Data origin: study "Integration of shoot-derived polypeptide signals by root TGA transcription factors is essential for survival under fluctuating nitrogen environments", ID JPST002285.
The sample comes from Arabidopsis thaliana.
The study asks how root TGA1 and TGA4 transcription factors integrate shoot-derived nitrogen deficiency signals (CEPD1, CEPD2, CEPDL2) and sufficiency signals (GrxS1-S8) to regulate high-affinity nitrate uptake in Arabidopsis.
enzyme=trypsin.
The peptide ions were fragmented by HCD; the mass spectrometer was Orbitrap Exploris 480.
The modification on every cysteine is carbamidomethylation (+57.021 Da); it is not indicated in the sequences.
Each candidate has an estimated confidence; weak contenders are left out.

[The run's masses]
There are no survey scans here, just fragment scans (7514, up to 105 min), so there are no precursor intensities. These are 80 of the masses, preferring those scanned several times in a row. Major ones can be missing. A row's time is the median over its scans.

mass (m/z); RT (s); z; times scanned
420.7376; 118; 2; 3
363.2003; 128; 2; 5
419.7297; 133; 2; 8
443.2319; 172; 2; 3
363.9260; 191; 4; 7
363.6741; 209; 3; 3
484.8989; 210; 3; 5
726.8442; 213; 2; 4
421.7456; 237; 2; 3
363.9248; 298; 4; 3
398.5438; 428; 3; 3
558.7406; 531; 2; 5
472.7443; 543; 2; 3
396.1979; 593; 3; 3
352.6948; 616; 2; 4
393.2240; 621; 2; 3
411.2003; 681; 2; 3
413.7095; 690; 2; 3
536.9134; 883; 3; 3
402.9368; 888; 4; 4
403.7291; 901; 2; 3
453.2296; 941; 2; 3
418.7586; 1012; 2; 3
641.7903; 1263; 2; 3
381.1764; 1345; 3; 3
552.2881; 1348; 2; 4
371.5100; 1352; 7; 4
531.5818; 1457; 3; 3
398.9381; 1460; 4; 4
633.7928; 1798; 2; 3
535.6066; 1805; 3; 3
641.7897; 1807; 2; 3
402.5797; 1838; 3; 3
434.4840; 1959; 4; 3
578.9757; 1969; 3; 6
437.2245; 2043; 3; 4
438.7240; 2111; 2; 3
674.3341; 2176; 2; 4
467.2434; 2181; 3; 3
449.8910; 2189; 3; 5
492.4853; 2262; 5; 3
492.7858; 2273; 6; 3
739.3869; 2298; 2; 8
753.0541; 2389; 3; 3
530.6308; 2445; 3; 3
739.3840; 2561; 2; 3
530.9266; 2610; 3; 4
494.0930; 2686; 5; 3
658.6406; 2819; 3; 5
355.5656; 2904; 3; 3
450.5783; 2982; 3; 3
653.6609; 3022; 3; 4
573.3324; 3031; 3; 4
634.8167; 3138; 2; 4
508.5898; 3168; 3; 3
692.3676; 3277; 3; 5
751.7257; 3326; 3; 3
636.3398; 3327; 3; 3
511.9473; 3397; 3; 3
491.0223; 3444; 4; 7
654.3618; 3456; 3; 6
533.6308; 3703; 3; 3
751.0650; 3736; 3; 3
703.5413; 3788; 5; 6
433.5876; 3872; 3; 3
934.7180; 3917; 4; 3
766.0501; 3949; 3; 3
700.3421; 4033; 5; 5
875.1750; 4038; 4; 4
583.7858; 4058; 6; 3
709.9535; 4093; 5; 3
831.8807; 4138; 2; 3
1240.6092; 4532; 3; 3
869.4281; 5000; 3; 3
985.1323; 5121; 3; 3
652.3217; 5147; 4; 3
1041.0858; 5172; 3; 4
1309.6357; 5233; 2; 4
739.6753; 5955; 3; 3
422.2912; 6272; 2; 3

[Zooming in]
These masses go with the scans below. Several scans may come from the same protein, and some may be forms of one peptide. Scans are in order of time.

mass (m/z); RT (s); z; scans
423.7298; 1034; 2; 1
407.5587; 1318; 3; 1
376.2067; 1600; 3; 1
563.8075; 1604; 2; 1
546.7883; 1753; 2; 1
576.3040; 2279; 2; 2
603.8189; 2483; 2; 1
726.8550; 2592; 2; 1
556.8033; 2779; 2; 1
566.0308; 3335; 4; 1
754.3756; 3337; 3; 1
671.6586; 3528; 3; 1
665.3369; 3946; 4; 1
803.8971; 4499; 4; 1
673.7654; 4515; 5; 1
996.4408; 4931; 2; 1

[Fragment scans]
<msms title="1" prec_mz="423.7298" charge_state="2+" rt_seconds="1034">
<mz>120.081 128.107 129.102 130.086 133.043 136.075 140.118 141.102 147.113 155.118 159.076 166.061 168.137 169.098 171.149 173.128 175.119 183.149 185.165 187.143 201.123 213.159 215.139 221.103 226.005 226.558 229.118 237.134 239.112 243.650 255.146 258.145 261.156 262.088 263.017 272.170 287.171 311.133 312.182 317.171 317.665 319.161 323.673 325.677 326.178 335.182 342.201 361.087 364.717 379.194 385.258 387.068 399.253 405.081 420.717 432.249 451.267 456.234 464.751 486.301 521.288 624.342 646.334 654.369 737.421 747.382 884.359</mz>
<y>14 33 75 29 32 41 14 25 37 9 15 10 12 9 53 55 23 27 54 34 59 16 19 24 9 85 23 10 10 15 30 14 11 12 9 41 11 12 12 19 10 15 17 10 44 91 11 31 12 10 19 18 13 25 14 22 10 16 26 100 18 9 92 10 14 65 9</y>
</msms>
Fragment matches: y1 +R 175.119 | y2 +P 272.170 | y3 +L 385.258 | y4 +T 486.301 | y5 +C 646.334 | y5 2+ 323.673 | y6 +T 747.382 | b2 +VT 201.123 | y2-NH3 255.146 | a2 173.128 | immonium C(cam) 133.043
Assignment: VTCTLPR
Assignment confidence: confident, 99%
From: Fumarate hydratase 1, mitochondrial (FUM1, P93033)

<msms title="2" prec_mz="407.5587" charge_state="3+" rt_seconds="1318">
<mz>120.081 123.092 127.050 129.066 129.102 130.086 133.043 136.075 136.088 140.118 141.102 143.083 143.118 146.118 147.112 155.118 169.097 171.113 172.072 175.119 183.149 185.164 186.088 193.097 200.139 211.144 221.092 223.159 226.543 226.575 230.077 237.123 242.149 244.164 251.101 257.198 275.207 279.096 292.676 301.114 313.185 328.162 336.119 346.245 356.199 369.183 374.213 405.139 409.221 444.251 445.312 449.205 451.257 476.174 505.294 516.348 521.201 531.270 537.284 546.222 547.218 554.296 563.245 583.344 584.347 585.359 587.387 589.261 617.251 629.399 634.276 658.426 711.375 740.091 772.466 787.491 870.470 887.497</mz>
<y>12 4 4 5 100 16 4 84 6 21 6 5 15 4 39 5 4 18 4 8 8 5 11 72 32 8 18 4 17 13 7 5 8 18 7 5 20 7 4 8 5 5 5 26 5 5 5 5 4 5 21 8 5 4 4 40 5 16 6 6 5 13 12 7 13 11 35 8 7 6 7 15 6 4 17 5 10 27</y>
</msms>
Fragment matches: y1 +K 147.112 | y2 +K 275.207 | y3 +A 346.245 | y4 +V 445.312 | y4 2+ 223.159 | y5 +A 516.348 | y6 +A 587.387 | y7 +A 658.426 | y8 +N 772.466 | y9 +D 887.497 | y9 2+ 444.251 | y11 2+ +GY 554.296 | b2 +IG 171.113 | b4 +YD 449.205 | b5 +N 563.245 | b6 +A 634.276 | y1-H2O 129.102 | y1-NH3 130.086 | y2-H2O 257.198 | y9-NH3 870.470 | b5-NH3 546.222 | b6-NH3 617.251 | a2 143.118 | int. AA 143.083 | int. NA 186.088 | int. GY-CO 193.097 | int. AK 200.139 | int. GY 221.092 | int. DN 230.077 | int. AAV 242.149 | int. YD-CO 251.101 | int. YD 279.096 | int. DNA 301.114 | int. AAAV 313.185 | int. NAAA 328.162 | int. GYD 336.119 | immonium Y 136.075
Assignment: IGYDNAAAVAKK
Assignment confidence: confident, 99%
From: Fumarate hydratase 1, mitochondrial (FUM1, P93033)

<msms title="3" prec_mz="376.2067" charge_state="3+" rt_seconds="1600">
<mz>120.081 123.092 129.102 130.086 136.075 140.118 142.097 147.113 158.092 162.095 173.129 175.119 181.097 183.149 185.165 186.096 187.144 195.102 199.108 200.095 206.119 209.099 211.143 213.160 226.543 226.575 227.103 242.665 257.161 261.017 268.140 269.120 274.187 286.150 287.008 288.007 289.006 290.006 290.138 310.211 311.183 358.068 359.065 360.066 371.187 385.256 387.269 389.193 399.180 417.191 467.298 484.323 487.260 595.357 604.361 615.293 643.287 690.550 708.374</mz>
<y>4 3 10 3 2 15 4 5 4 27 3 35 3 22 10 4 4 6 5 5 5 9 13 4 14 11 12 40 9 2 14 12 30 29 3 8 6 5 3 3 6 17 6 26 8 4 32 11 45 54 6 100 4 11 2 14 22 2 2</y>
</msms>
Fragment matches: y1 +R 175.119 | y2 +V 274.187 | y3 +I 387.269 | y4 +P 484.323 | y4 2+ 242.665 | b2 +ER 286.150 | b3 +M 417.191 | b3 2+ 209.099 | b5 +PE 643.287 | y1-NH3 158.092 | y2-NH3 257.161 | y4-NH3 467.298 | y5-H2O 595.357 | b2-H2O 268.140 | b3-H2O 399.180 | b3-H2O 2+ 200.095 | a3 389.193 | a5 615.293 | int. PI-CO 183.149 | int. IV-CO 185.165 | int. PE-CO 199.108 | int. PI 211.143 | int. IV 213.160 | int. PE 227.103 | int. PIV 310.211
Assignment: ERMPEPIVR
Assignment confidence: confident, 99%
From: Fumarate hydratase 1, mitochondrial (FUM1, P93033) (or a close relative)

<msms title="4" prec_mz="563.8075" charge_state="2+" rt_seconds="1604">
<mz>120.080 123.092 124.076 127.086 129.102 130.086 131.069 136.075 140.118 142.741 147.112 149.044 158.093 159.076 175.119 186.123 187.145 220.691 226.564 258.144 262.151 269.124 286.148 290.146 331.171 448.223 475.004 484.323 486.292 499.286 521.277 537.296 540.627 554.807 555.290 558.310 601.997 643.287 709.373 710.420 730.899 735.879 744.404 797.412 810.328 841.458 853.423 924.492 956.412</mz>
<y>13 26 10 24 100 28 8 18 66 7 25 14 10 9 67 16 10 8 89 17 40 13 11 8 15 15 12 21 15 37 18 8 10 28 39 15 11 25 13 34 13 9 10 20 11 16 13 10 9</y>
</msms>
Same neutral mass as scan 3, in a different charge state and at about the same time. The peaks in common include scan 3's b2, b5, y1 and y4.
Fragment matches: y1 +R 175.119 | y4 +PIV 484.323 | y6 +PE 710.420 | y7 +M 841.458 | y8 2+ +R 499.286 | b2 +ER 286.148 | b5 +MPE 643.287 | b7 +PI 853.423 | y1-NH3 158.093 | b2-NH3 269.124 | prec-NH3 2+ 555.290
Assignment: ERMPEPIVR
Assignment confidence: confident, 99%
From: Fumarate hydratase 1, mitochondrial (FUM1, P93033) (or a close relative)

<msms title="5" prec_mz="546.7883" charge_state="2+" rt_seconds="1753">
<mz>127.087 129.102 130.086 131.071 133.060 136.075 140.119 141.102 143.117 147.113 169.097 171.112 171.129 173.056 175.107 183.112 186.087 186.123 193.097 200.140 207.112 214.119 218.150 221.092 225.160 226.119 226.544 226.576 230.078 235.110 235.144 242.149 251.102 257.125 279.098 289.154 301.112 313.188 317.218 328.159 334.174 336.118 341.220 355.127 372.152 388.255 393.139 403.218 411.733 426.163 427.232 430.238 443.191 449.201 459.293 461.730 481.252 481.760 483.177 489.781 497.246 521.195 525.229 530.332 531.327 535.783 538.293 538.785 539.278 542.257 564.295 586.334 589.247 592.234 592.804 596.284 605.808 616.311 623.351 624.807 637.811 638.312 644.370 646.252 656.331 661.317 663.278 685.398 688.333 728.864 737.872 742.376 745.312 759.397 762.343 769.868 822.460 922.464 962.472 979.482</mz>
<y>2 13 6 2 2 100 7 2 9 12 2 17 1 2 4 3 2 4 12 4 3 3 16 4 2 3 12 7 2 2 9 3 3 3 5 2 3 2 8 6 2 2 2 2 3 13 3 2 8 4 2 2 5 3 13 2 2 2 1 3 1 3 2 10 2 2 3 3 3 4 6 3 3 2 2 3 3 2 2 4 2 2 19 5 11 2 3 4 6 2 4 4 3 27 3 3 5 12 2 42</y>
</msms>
Relative to scan 2, the neutral mass is about 128.09 Da lighter. The peaks in common include scan 2's b2, b4 and y1. Moved by the same mass: scan 2's y3 to 218.150 (y2 here), y4 to 317.218 (y3 here), y5 to 388.255 (y4 here), y6 to 459.293 (y5 here), y7 to 530.332 (y6 here).
Fragment matches: y1 +K 147.113 | y2 +A 218.150 | y3 +V 317.218 | y4 +A 388.255 | y5 +A 459.293 | y6 +A 530.332 | y7 +N 644.370 | y8 +D 759.397 | y9 +Y 922.464 | y9 2+ 461.730 | y10 +G 979.482 | b2 +IG 171.112 | b3 +Y 334.174 | b4 +D 449.201 | y1-H2O 129.102 | y1-NH3 130.086 | y2-H2O 200.140 | y8-NH3 742.376 | a2 143.117 | int. NA 186.087 | int. GY-CO 193.097 | int. AAA 214.119 | int. GY 221.092 | int. DN 230.078 | int. AAV 242.149 | int. YD-CO 251.102 | int. NAA 257.125 | int. YD 279.098 | int. DNA 301.112 | int. AAAV 313.188 | int. NAAA 328.159 | int. GYD 336.118 | int. DNAA 372.152 | int. YDN 393.139 | immonium Y 136.075
Assignment: IGYDNAAAVAK
Assignment confidence: confident, 99%
From: Fumarate hydratase 1, mitochondrial (FUM1, P93033) (or a close relative)

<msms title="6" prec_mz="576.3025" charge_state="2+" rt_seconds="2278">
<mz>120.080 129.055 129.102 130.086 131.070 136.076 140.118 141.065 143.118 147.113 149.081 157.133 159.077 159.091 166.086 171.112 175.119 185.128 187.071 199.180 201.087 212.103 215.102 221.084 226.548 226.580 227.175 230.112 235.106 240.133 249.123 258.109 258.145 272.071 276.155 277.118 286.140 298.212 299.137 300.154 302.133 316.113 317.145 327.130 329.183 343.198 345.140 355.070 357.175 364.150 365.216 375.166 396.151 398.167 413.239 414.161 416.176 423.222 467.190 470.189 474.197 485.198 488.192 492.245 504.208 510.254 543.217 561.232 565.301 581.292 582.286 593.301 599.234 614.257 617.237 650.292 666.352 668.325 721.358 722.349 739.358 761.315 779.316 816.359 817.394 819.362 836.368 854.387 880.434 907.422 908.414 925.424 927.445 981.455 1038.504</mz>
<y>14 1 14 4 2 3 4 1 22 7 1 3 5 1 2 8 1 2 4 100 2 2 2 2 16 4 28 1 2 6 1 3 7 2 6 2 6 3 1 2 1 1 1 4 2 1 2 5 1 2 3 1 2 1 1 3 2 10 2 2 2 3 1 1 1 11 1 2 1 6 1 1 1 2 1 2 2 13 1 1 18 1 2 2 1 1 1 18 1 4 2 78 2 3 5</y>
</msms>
Fragment matches: y1 +K 147.113 | y2 +E 276.155 | y3 +F 423.222 | y4 +S 510.254 | y5 +A 581.292 | y6 +S 668.325 | y7 +A 739.358 | y8 +D 854.387 | y9 +A 925.424 | y10 +I 1038.504 | b2 +LI 227.175 | b3 +A 298.212 | b4 +D 413.239 | y1-H2O 129.102 | y1-NH3 130.086 | y2-H2O 258.145 | y4-H2O 492.245 | y9-H2O 907.422 | a2 199.180 | int. AS-H2O 141.065 | int. IA-CO 157.133 | int. AS 159.077 | int. IA 185.128 | int. AD 187.071 | int. ASA-H2O 212.103 | int. ASA 230.112 | int. SF 235.106 | int. FE-CO 249.123 | int. ADA 258.109 | int. FE 277.118 | int. IAD 300.154 | int. ASAS 317.145 | int. ADAS 345.140 | int. SFE 364.150 | immonium F 120.080
Assignment: LIADASASFEK
Assignment confidence: confident, 99%
From: Fumarate hydratase 1, mitochondrial (FUM1, P93033) (or a close relative)

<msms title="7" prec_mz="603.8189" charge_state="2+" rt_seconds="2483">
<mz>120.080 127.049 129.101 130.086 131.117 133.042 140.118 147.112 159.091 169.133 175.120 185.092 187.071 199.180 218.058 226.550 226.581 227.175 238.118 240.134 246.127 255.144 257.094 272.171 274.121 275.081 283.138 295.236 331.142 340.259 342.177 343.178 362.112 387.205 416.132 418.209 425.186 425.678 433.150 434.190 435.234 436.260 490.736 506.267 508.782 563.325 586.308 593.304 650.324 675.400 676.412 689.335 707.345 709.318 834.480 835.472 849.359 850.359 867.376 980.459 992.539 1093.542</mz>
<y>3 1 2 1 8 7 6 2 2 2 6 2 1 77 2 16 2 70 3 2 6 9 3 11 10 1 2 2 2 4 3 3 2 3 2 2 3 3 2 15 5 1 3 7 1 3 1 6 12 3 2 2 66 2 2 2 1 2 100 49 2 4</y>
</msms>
Fragment matches: y1 +R 175.120 | y2 +P 272.171 | y3 +Y 435.234 | y4 +A 506.267 | y5 +S 593.304 | y6 +G 650.324 | y7 +G 707.345 | y8 +C 867.376 | y8 2+ 434.190 | y9 +I 980.459 | y9 2+ 490.736 | y10 +L 1093.542 | b2 +LL 227.175 | b3 +I 340.259 | y2-NH3 255.144 | y3-NH3 418.209 | y7-H2O 689.335 | y8-H2O 849.359 | y8-H2O 2+ 425.186 | y8-NH3 2+ 425.678 | a2 199.180 | int. CG 218.058 | int. IC-CO 246.127 | int. IC 274.121 | int. CGG 275.081 | int. ICG 331.142 | int. CGGS 362.112 | int. LIC 387.205 | immonium C(cam) 133.042
Assignment: LLICGGSAYPR
Assignment confidence: confident, 99%
From: Serine hydroxymethyltransferase 4 (SHM4, O23254)

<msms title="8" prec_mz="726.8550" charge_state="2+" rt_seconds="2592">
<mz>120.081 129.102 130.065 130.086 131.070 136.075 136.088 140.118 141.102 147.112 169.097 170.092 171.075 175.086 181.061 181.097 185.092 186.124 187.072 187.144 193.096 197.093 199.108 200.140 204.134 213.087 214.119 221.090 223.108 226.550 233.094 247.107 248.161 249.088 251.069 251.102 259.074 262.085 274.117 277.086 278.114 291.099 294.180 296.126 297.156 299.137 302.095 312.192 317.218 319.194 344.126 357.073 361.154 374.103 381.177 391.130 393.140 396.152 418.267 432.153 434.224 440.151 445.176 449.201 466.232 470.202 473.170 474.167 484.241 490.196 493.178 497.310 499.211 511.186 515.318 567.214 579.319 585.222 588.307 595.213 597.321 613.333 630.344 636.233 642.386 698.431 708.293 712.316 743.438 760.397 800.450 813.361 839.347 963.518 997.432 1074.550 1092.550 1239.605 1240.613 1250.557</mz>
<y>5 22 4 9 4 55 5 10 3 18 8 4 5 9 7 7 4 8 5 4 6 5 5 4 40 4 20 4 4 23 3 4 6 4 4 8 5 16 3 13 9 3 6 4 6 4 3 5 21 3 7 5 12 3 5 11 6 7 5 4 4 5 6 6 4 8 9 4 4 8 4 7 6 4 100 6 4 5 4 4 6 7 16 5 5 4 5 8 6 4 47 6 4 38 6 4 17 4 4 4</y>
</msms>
Fragment matches: y1 +K 147.112 | y2 +G 204.134 | y3 +I 317.218 | y4 +T 418.267 | y5 +P 515.318 | y6 +D 630.344 | y8 +GL 800.450 | y9 +Y 963.518 | y10 +E 1092.550 | b2 +VN 214.119 | b3 +M(ox) 361.154 | b4 +E 490.196 | y1-H2O 129.102 | y1-NH3 130.086 | y5-H2O 497.310 | y10-H2O 1074.550 | b2-NH3 197.093 | b3-CH4SO 297.156 | b3-NH3 344.126 | b4-NH3 473.170 | b5-NH3 636.233 | a2 186.124 | int. PT-H2O 181.097 | int. DP-CO 185.092 | int. YG-CO 193.096 | int. PT 199.108 | int. DP 213.087 | int. YG 221.090 | int. M(ox)E-CO 249.088 | int. M(ox)E-H2O 259.074 | int. NM(ox) 262.085 | int. M(ox)E 277.086 | int. PTI-H2O 294.180 | int. PTI 312.192 | int. NM(ox)E 391.130 | int. M(ox)EY 440.151 | int. YGLD 449.201 | immonium Y 136.075
Assignment: VNM(ox)EYGLDPTIGK
Assignment confidence: confident, 99%
From: Fumarate hydratase 1, mitochondrial (FUM1, P93033)

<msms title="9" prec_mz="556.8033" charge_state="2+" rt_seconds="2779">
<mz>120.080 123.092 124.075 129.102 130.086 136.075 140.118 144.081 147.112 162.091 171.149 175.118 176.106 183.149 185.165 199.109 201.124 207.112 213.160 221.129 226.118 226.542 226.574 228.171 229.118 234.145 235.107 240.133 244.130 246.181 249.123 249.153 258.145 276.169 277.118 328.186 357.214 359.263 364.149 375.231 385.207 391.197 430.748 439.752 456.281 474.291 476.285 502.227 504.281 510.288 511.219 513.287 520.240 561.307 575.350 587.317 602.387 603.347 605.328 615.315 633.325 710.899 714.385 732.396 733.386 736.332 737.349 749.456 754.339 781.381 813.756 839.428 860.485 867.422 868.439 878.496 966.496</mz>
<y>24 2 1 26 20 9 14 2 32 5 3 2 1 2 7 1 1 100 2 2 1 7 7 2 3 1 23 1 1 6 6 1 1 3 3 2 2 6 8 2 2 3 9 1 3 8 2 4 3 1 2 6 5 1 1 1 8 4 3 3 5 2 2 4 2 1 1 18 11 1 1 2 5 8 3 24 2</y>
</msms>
Fragment matches: y1 +K 147.112 | y2 +V 246.181 | y3 +I 359.263 | y4 +D 474.291 | y5 +K 602.387 | y6 +F 749.456 | y6 2+ 375.231 | y7 +E 878.496 | y7 2+ 439.752 | y8 2+ +F 513.287 | b2 +SF 235.107 | b3 +E 364.149 | b4 +F 511.219 | b6 +KD 754.339 | b7 +I 867.422 | b8 +V 966.496 | y1-H2O 129.102 | y1-NH3 130.086 | y2-H2O 228.171 | y4-H2O 456.281 | y7-H2O 860.485 | y7-H2O 2+ 430.748 | y8-H2O 2+ 504.281 | b6-H2O 736.332 | a2 207.112 | a7 839.428 | int. IV-CO 185.165 | int. DI-CO 201.124 | int. IV 213.160 | int. DI 229.118 | int. KD 244.130 | int. FE-CO 249.123 | int. FK 276.169 | int. FE 277.118 | int. DIV 328.186 | int. KDI 357.214 | int. FKD 391.197 | int. EFKD 520.240 | immonium F 120.080
Assignment: SFEFKDIVK
Assignment confidence: confident, 99%
From: Fumarate hydratase 1, mitochondrial (FUM1, P93033) (or a close relative)

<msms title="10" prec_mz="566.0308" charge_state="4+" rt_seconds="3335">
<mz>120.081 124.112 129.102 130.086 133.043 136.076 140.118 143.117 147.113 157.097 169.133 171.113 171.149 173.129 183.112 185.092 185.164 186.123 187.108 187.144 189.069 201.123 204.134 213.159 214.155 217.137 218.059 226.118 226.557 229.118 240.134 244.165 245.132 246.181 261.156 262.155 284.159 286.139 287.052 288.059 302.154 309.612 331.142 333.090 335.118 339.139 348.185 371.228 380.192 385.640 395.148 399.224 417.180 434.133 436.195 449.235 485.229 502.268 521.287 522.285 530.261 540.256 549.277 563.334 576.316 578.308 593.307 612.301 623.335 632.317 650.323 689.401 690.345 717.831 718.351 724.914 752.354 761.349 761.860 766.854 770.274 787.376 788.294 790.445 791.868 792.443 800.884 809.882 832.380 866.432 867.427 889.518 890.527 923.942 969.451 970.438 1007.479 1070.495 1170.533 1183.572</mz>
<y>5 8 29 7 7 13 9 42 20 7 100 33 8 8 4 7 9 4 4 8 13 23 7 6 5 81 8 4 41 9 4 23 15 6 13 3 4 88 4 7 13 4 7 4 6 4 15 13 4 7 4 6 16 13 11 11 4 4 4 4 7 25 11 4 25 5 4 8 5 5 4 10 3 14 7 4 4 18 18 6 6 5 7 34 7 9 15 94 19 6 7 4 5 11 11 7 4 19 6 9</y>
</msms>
Fragment matches: y1 +K 147.113 | y2 +G 204.134 | y3 +G 261.156 | y4 +S 348.185 | y5 +T 449.235 | y6 +Y 612.301 | y8 +GY 832.380 | y9 +H 969.451 | y9 2+ 485.229 | y10 +T 1070.495 | y11 +L 1183.572 | y14 2+ +GGH 717.831 | y15 2+ +S 761.349 | y16 2+ +P 809.882 | y16 3+ 540.256 | y17 2+ +L 866.432 | y18 2+ +D 923.942 | b2 +IM 245.132 | b3 +G 302.154 | b5 +LD 530.261 | y1-H2O 129.102 | y1-NH3 130.086 | y2-H2O 186.123 | y2-NH3 187.108 | y15-H2O 2+ 752.354 | y16-H2O 2+ 800.884 | a2 217.137 | a5 502.268 | int. GLD 286.139 | int. SGGH 339.139 | int. GLDL 399.224 | int. MGLD 417.180 | int. PSGGH 436.195 | int. PSGGHL 549.277 | immonium Y 136.076
Assignment: IMGLDLPSGGHLTHGYYTSGGK
Assignment confidence: probable, 95%
From: Serine hydroxymethyltransferase 4 (SHM4, O23254)

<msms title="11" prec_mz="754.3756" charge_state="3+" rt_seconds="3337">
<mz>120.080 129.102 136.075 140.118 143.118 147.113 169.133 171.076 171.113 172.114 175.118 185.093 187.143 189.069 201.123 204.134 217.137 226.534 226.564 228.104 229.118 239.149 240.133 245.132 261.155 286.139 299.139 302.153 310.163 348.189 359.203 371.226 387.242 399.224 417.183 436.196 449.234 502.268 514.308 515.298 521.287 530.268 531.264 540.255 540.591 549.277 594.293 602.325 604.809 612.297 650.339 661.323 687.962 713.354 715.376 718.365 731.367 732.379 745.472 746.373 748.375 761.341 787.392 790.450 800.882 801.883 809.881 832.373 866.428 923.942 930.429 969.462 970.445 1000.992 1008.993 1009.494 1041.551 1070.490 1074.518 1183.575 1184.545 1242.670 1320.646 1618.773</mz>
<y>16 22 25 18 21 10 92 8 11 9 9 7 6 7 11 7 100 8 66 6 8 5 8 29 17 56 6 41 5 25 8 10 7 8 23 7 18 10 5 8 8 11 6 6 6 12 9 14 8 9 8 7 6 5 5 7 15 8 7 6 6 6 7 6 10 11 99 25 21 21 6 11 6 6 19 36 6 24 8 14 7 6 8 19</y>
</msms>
Same neutral mass as scan 10, at another charge and at about the same time. The peaks in common include that scan's y6, y8, y9, y10, y11, y16 2+, y17 2+ and y18 2+.
Fragment matches: y1 +K 147.113 | y2 +G 204.134 | y3 +G 261.155 | y4 +S 348.189 | y5 +T 449.234 | y6 +Y 612.297 | y8 +GY 832.373 | y9 +H 969.462 | y10 +T 1070.490 | y11 +L 1183.575 | y12 +H 1320.646 | y16 1618.773 | y16 2+ 809.881 | y17 2+ +L 866.428 | y18 2+ +D 923.942 | y20 2+ +GL 1008.993 | y21 2+ +M 1074.518 | b2 +IM 245.132 | b3 +G 302.153 | b5 +LD 530.268 | b14 2+ 715.376 | b19 2+ 1000.992 | y1-H2O 129.102 | y6-H2O 594.293 | y16-H2O 2+ 800.882 | a2 217.137 | a5 502.268 | prec-H2O 3+ 748.375 | int. GL-CO 143.118 | int. GL 171.113 | int. PS 185.093 | int. MG 189.069 | int. LD-CO 201.123 | int. LD 229.118 | int. GLD 286.139 | int. GLDL 399.224 | int. MGLD 417.183 | int. PSGGH 436.196 | int. PSGGHL 549.277 | immonium Y 136.075 | y20 2+ isotope 1009.494
Assignment: IMGLDLPSGGHLTHGYYTSGGK
Assignment confidence: probable, 95%
From: Serine hydroxymethyltransferase 4 (SHM4, O23254)

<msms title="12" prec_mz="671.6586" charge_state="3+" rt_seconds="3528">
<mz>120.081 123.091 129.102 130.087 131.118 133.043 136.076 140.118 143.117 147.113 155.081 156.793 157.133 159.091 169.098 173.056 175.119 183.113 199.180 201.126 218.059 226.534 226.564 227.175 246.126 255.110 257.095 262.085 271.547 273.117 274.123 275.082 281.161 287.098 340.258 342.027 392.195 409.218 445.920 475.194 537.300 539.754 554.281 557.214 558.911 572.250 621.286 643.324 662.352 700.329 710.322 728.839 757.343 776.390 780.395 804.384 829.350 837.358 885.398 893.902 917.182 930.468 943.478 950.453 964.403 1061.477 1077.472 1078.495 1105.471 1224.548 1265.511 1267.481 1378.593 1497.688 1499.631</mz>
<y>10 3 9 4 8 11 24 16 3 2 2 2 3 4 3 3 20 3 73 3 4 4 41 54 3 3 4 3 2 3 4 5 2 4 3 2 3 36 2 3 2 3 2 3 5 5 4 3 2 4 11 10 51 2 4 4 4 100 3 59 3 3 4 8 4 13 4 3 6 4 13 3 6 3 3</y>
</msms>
Relative to scan 7, the neutral mass is about 806.33 Da heavier. Shared peaks include that scan's b2, b3 and y1. Shifted by that mass, divided by the ion's charge: scan 7's y2 to 1078.495 (y8 here), y8 2+ to 837.358 (y14 2+ here), y9 2+ to 893.902 (y15 2+ here).
Fragment matches: y1 +R 175.119 | y3 +YA 409.218 | y5 +WD 710.322 | y8 +PRD 1078.495 | y8 2+ 539.754 | y9 2+ +Y 621.286 | y11 2+ +SA 700.329 | y12 2+ +G 728.839 | y13 2+ +G 757.343 | y14 2+ +C 837.358 | y15 2+ +I 893.902 | y16 2+ +L 950.453 | b2 +LL 227.175 | b3 +I 340.258 | y3-NH3 392.195 | y8-NH3 1061.477 | y9-NH3 1224.548 | y15-NH3 2+ 885.398 | b12-H2O 2+ 643.324 | a2 199.180 | int. CG 218.059 | int. IC-CO 246.126 | int. GGSA 273.117 | int. IC 274.123 | int. CGG 275.082 | immonium C(cam) 133.043 | immonium Y 136.076 | immonium W 159.091
Assignment: LLICGGSAYPRDWDYAR
Assignment confidence: confident, 99%
From: Serine hydroxymethyltransferase 4 (SHM4, O23254)

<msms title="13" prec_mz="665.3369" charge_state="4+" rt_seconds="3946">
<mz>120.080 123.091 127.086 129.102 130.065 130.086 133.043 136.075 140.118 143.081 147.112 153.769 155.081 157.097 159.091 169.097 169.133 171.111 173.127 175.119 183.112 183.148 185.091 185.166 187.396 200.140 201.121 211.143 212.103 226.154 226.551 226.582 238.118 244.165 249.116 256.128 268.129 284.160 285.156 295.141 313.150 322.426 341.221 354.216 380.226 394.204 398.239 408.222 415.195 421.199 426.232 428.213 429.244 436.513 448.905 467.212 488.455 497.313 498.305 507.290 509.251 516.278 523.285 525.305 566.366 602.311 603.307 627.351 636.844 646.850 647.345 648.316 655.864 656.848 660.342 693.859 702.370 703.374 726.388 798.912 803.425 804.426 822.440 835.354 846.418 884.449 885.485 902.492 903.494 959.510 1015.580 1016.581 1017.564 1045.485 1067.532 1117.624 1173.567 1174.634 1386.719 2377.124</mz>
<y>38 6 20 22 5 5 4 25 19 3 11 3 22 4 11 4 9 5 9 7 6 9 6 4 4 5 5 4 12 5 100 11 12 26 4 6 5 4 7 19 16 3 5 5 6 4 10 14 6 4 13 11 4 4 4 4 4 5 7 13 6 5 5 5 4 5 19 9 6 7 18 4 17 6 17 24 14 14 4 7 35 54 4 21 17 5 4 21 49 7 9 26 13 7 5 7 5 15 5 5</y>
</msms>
Fragment matches: y1 +R 175.119 | y6 660.342 | y7 +W 846.418 | y8 +L 959.510 | y12 1386.719 | y12 2+ 693.859 | b3 +EER 415.195 | b7 835.354 | b9 +PI 1045.485 | b10 +Q 1173.567 | y14-NH3 2+ 798.912 | y16-H2O 2+ 903.494 | immonium F 120.080 | immonium W 159.091
Assignment: EERDTFGPIQVPSDKLWGAQTQR
Assignment confidence: probable, 90%
From: Fumarate hydratase 1, mitochondrial (FUM1, P93033) (or a close relative)

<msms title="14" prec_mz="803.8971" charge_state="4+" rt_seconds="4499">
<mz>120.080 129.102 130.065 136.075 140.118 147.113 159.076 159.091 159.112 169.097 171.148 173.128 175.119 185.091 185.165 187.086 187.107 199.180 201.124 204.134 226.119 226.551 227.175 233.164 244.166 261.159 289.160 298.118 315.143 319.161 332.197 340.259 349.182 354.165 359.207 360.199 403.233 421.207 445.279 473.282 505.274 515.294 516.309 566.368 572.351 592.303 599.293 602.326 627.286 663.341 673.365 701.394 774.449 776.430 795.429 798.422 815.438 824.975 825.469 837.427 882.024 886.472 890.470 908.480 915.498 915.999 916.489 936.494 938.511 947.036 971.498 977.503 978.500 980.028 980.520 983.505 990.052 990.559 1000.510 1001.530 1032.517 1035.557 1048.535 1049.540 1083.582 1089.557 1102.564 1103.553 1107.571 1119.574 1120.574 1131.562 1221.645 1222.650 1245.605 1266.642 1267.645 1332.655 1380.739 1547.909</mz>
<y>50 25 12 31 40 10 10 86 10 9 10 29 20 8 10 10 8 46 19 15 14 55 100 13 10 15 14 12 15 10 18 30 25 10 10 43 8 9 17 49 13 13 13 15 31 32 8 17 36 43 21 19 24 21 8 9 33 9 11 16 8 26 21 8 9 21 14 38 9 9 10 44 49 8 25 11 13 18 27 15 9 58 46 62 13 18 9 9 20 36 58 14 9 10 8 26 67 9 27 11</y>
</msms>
Fragment matches: y1 +R 175.119 | y2 +N 289.160 | y3 +A 360.199 | y4 +I 473.282 | y5 +V 572.351 | y6 +E 701.394 | y7 +N 815.438 | y8 +A 886.472 | y9 +N 1000.510 | y10 +M 1131.562 | y11 +N 1245.605 | b5 627.286 | b7 +PL 837.427 | b8 +V 936.494 | b9 +V 1035.557 | b10 +W 1221.645 | y7-NH3 798.422 | y9-NH3 983.505 | b6-NH3 2+ 354.165 | b10-H2O 2+ 602.326 | a5 599.293 | immonium F 120.080 | immonium W 159.091 | b10 isotope 1222.650
Assignment: LNDHFPLVVWQTGSGTQSNMNANEVIANR
Assignment confidence: confident, 99%
From: Fumarate hydratase 1, mitochondrial (FUM1, P93033) (or a close relative)

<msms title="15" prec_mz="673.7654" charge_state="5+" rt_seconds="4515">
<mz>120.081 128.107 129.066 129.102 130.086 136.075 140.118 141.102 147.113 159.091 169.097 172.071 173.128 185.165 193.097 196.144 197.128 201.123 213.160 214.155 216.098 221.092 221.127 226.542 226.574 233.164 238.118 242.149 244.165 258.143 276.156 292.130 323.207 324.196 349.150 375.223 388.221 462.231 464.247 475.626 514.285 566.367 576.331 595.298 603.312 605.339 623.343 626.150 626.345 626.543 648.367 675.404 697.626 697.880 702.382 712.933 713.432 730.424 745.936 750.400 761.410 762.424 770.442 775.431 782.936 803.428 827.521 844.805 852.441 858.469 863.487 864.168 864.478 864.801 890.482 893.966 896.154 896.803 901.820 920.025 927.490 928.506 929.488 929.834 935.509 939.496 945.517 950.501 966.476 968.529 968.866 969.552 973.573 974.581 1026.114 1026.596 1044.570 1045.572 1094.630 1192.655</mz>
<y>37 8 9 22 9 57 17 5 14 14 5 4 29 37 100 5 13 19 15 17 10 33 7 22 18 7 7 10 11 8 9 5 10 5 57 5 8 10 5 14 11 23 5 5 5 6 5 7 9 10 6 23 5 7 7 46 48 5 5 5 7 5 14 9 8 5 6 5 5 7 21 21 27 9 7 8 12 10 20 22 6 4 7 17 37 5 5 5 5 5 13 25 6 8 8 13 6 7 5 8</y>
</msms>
Fragment matches: y1 +K 147.113 | y2 +E 276.156 | y3 +V 375.223 | y7 775.431 | y7 2+ 388.221 | y13 2+ 712.933 | y13 3+ 475.626 | y14 2+ +D 770.442 | y15 2+ +W 863.487 | y16 2+ +L 920.025 | y17 2+ +V 969.552 | y18 2+ +L 1026.114 | y19 2+ +H 1094.630 | y22 3+ +TEN 844.805 | y24 3+ +NG 901.820 | y25 3+ +T 935.509 | y26 3+ +V 968.529 | b2 +GY 221.092 | b3 +Q 349.150 | b4 +I 462.231 | y1-H2O 129.102 | y1-NH3 130.086 | y2-H2O 258.143 | y9-NH3 928.506 | a2 193.097 | int. NG 172.071 | int. VT-CO 173.128 | int. IV-CO 185.165 | int. VT 201.123 | int. IV 213.160 | int. QI-CO 214.155 | int. TN 216.098 | int. QI 242.149 | int. YQ 292.130 | immonium Y 136.075 | immonium W 159.091 | y13 2+ isotope 713.432 | y26 3+ isotope 968.866
Assignment: GYQIVTNGTENHLVLWDLRPLGLTGNKVEK
Assignment confidence: confident, 99%
From: Serine hydroxymethyltransferase 4 (SHM4, O23254)

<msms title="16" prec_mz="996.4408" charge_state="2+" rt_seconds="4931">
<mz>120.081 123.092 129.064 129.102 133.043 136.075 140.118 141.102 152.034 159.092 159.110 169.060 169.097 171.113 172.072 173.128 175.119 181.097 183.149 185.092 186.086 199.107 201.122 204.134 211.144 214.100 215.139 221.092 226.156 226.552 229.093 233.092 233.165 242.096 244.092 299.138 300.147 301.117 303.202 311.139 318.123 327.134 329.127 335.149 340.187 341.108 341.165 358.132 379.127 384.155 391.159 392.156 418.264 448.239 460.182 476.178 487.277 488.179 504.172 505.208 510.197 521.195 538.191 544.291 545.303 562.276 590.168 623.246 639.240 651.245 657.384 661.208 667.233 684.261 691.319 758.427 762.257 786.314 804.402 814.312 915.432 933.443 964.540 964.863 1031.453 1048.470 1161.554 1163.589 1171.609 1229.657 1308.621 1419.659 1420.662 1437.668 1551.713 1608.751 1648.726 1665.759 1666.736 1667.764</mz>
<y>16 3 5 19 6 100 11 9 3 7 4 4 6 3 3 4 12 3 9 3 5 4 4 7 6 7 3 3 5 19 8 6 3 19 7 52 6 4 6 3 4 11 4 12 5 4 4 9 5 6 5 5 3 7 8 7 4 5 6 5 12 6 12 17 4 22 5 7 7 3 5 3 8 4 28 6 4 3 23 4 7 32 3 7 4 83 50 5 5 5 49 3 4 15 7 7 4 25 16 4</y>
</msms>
Fragment matches: y1 +R 175.119 | y2 +C 335.149 | y4 +NL 562.276 | y5 +E 691.319 | y6 +I 804.402 | y7 +E 933.443 | y8 +D 1048.470 | y9 +I 1161.554 | y10 +F 1308.621 | y11 +E 1437.668 | y12 +N 1551.713 | y14 +GG 1665.759 | b2 +YY 327.134 | b3 +G 384.155 | b6 +GNE 684.261 | y2-NH3 318.123 | y7-H2O 915.432 | y8-NH3 1031.453 | y11-H2O 1419.659 | y14-NH3 1648.726 | b5-NH3 538.191 | b6-NH3 667.233 | b7-NH3 814.312 | a2 299.138 | int. GN 172.072 | int. YG 221.092 | int. GGN 229.093 | int. NE 244.092 | int. NEF 391.159 | int. YGGN 392.156 | immonium F 120.081 | immonium C(cam) 133.043 | immonium Y 136.075 | y11-H2O isotope 1420.662
Assignment: YYGGNEFIDEIENLCR
Assignment confidence: confident, 99%
From: Serine hydroxymethyltransferase 4 (SHM4, O23254)

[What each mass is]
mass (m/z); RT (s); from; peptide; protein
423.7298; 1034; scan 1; VTCTLPR; FUM1
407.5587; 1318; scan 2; IGYDNAAAVAKK; FUM1
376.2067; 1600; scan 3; ERMPEPIVR; FUM1 (or a close relative)
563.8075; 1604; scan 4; ERMPEPIVR; FUM1 (or a close relative)
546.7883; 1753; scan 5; IGYDNAAAVAK; FUM1 (or a close relative)
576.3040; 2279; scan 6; LIADASASFEK; FUM1 (or a close relative)
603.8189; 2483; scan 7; LLICGGSAYPR; SHM4
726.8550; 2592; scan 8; VNM(ox)EYGLDPTIGK; FUM1
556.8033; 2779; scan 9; SFEFKDIVK; FUM1 (or a close relative)
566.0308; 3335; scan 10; IMGLDLPSGGHLTHGYYTSGGK; SHM4
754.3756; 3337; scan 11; IMGLDLPSGGHLTHGYYTSGGK; SHM4
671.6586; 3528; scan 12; LLICGGSAYPRDWDYAR; SHM4
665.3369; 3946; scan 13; EERDTFGPIQVPSDKLWGAQTQR; FUM1 (or a close relative)
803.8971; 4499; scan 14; LNDHFPLVVWQTGSGTQSNMNANEVIANR; FUM1 (or a close relative)
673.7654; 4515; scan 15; GYQIVTNGTENHLVLWDLRPLGLTGNKVEK; SHM4
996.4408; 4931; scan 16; YYGGNEFIDEIENLCR; SHM4

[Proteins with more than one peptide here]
- Scans 1, 2, 3, 4, 5, 6, 8, 9, 13 and 14: 9 peptides of Fumarate hydratase 1, mitochondrial (FUM1, P93033). These scans cover residues 34-56, 68-76, 88-100, 114-142, 203-211, 243-249, 403-413 and 444-455 of its 492 residues. 6 of the peptides could also come from a close relative.
- Scans 7, 10, 11, 12, 15 and 16: 5 peptides of Serine hydroxymethyltransferase 4 (SHM4, O23254). These scans cover residues 68-83, 124-145, 184-200 and 333-362 of its 471 residues.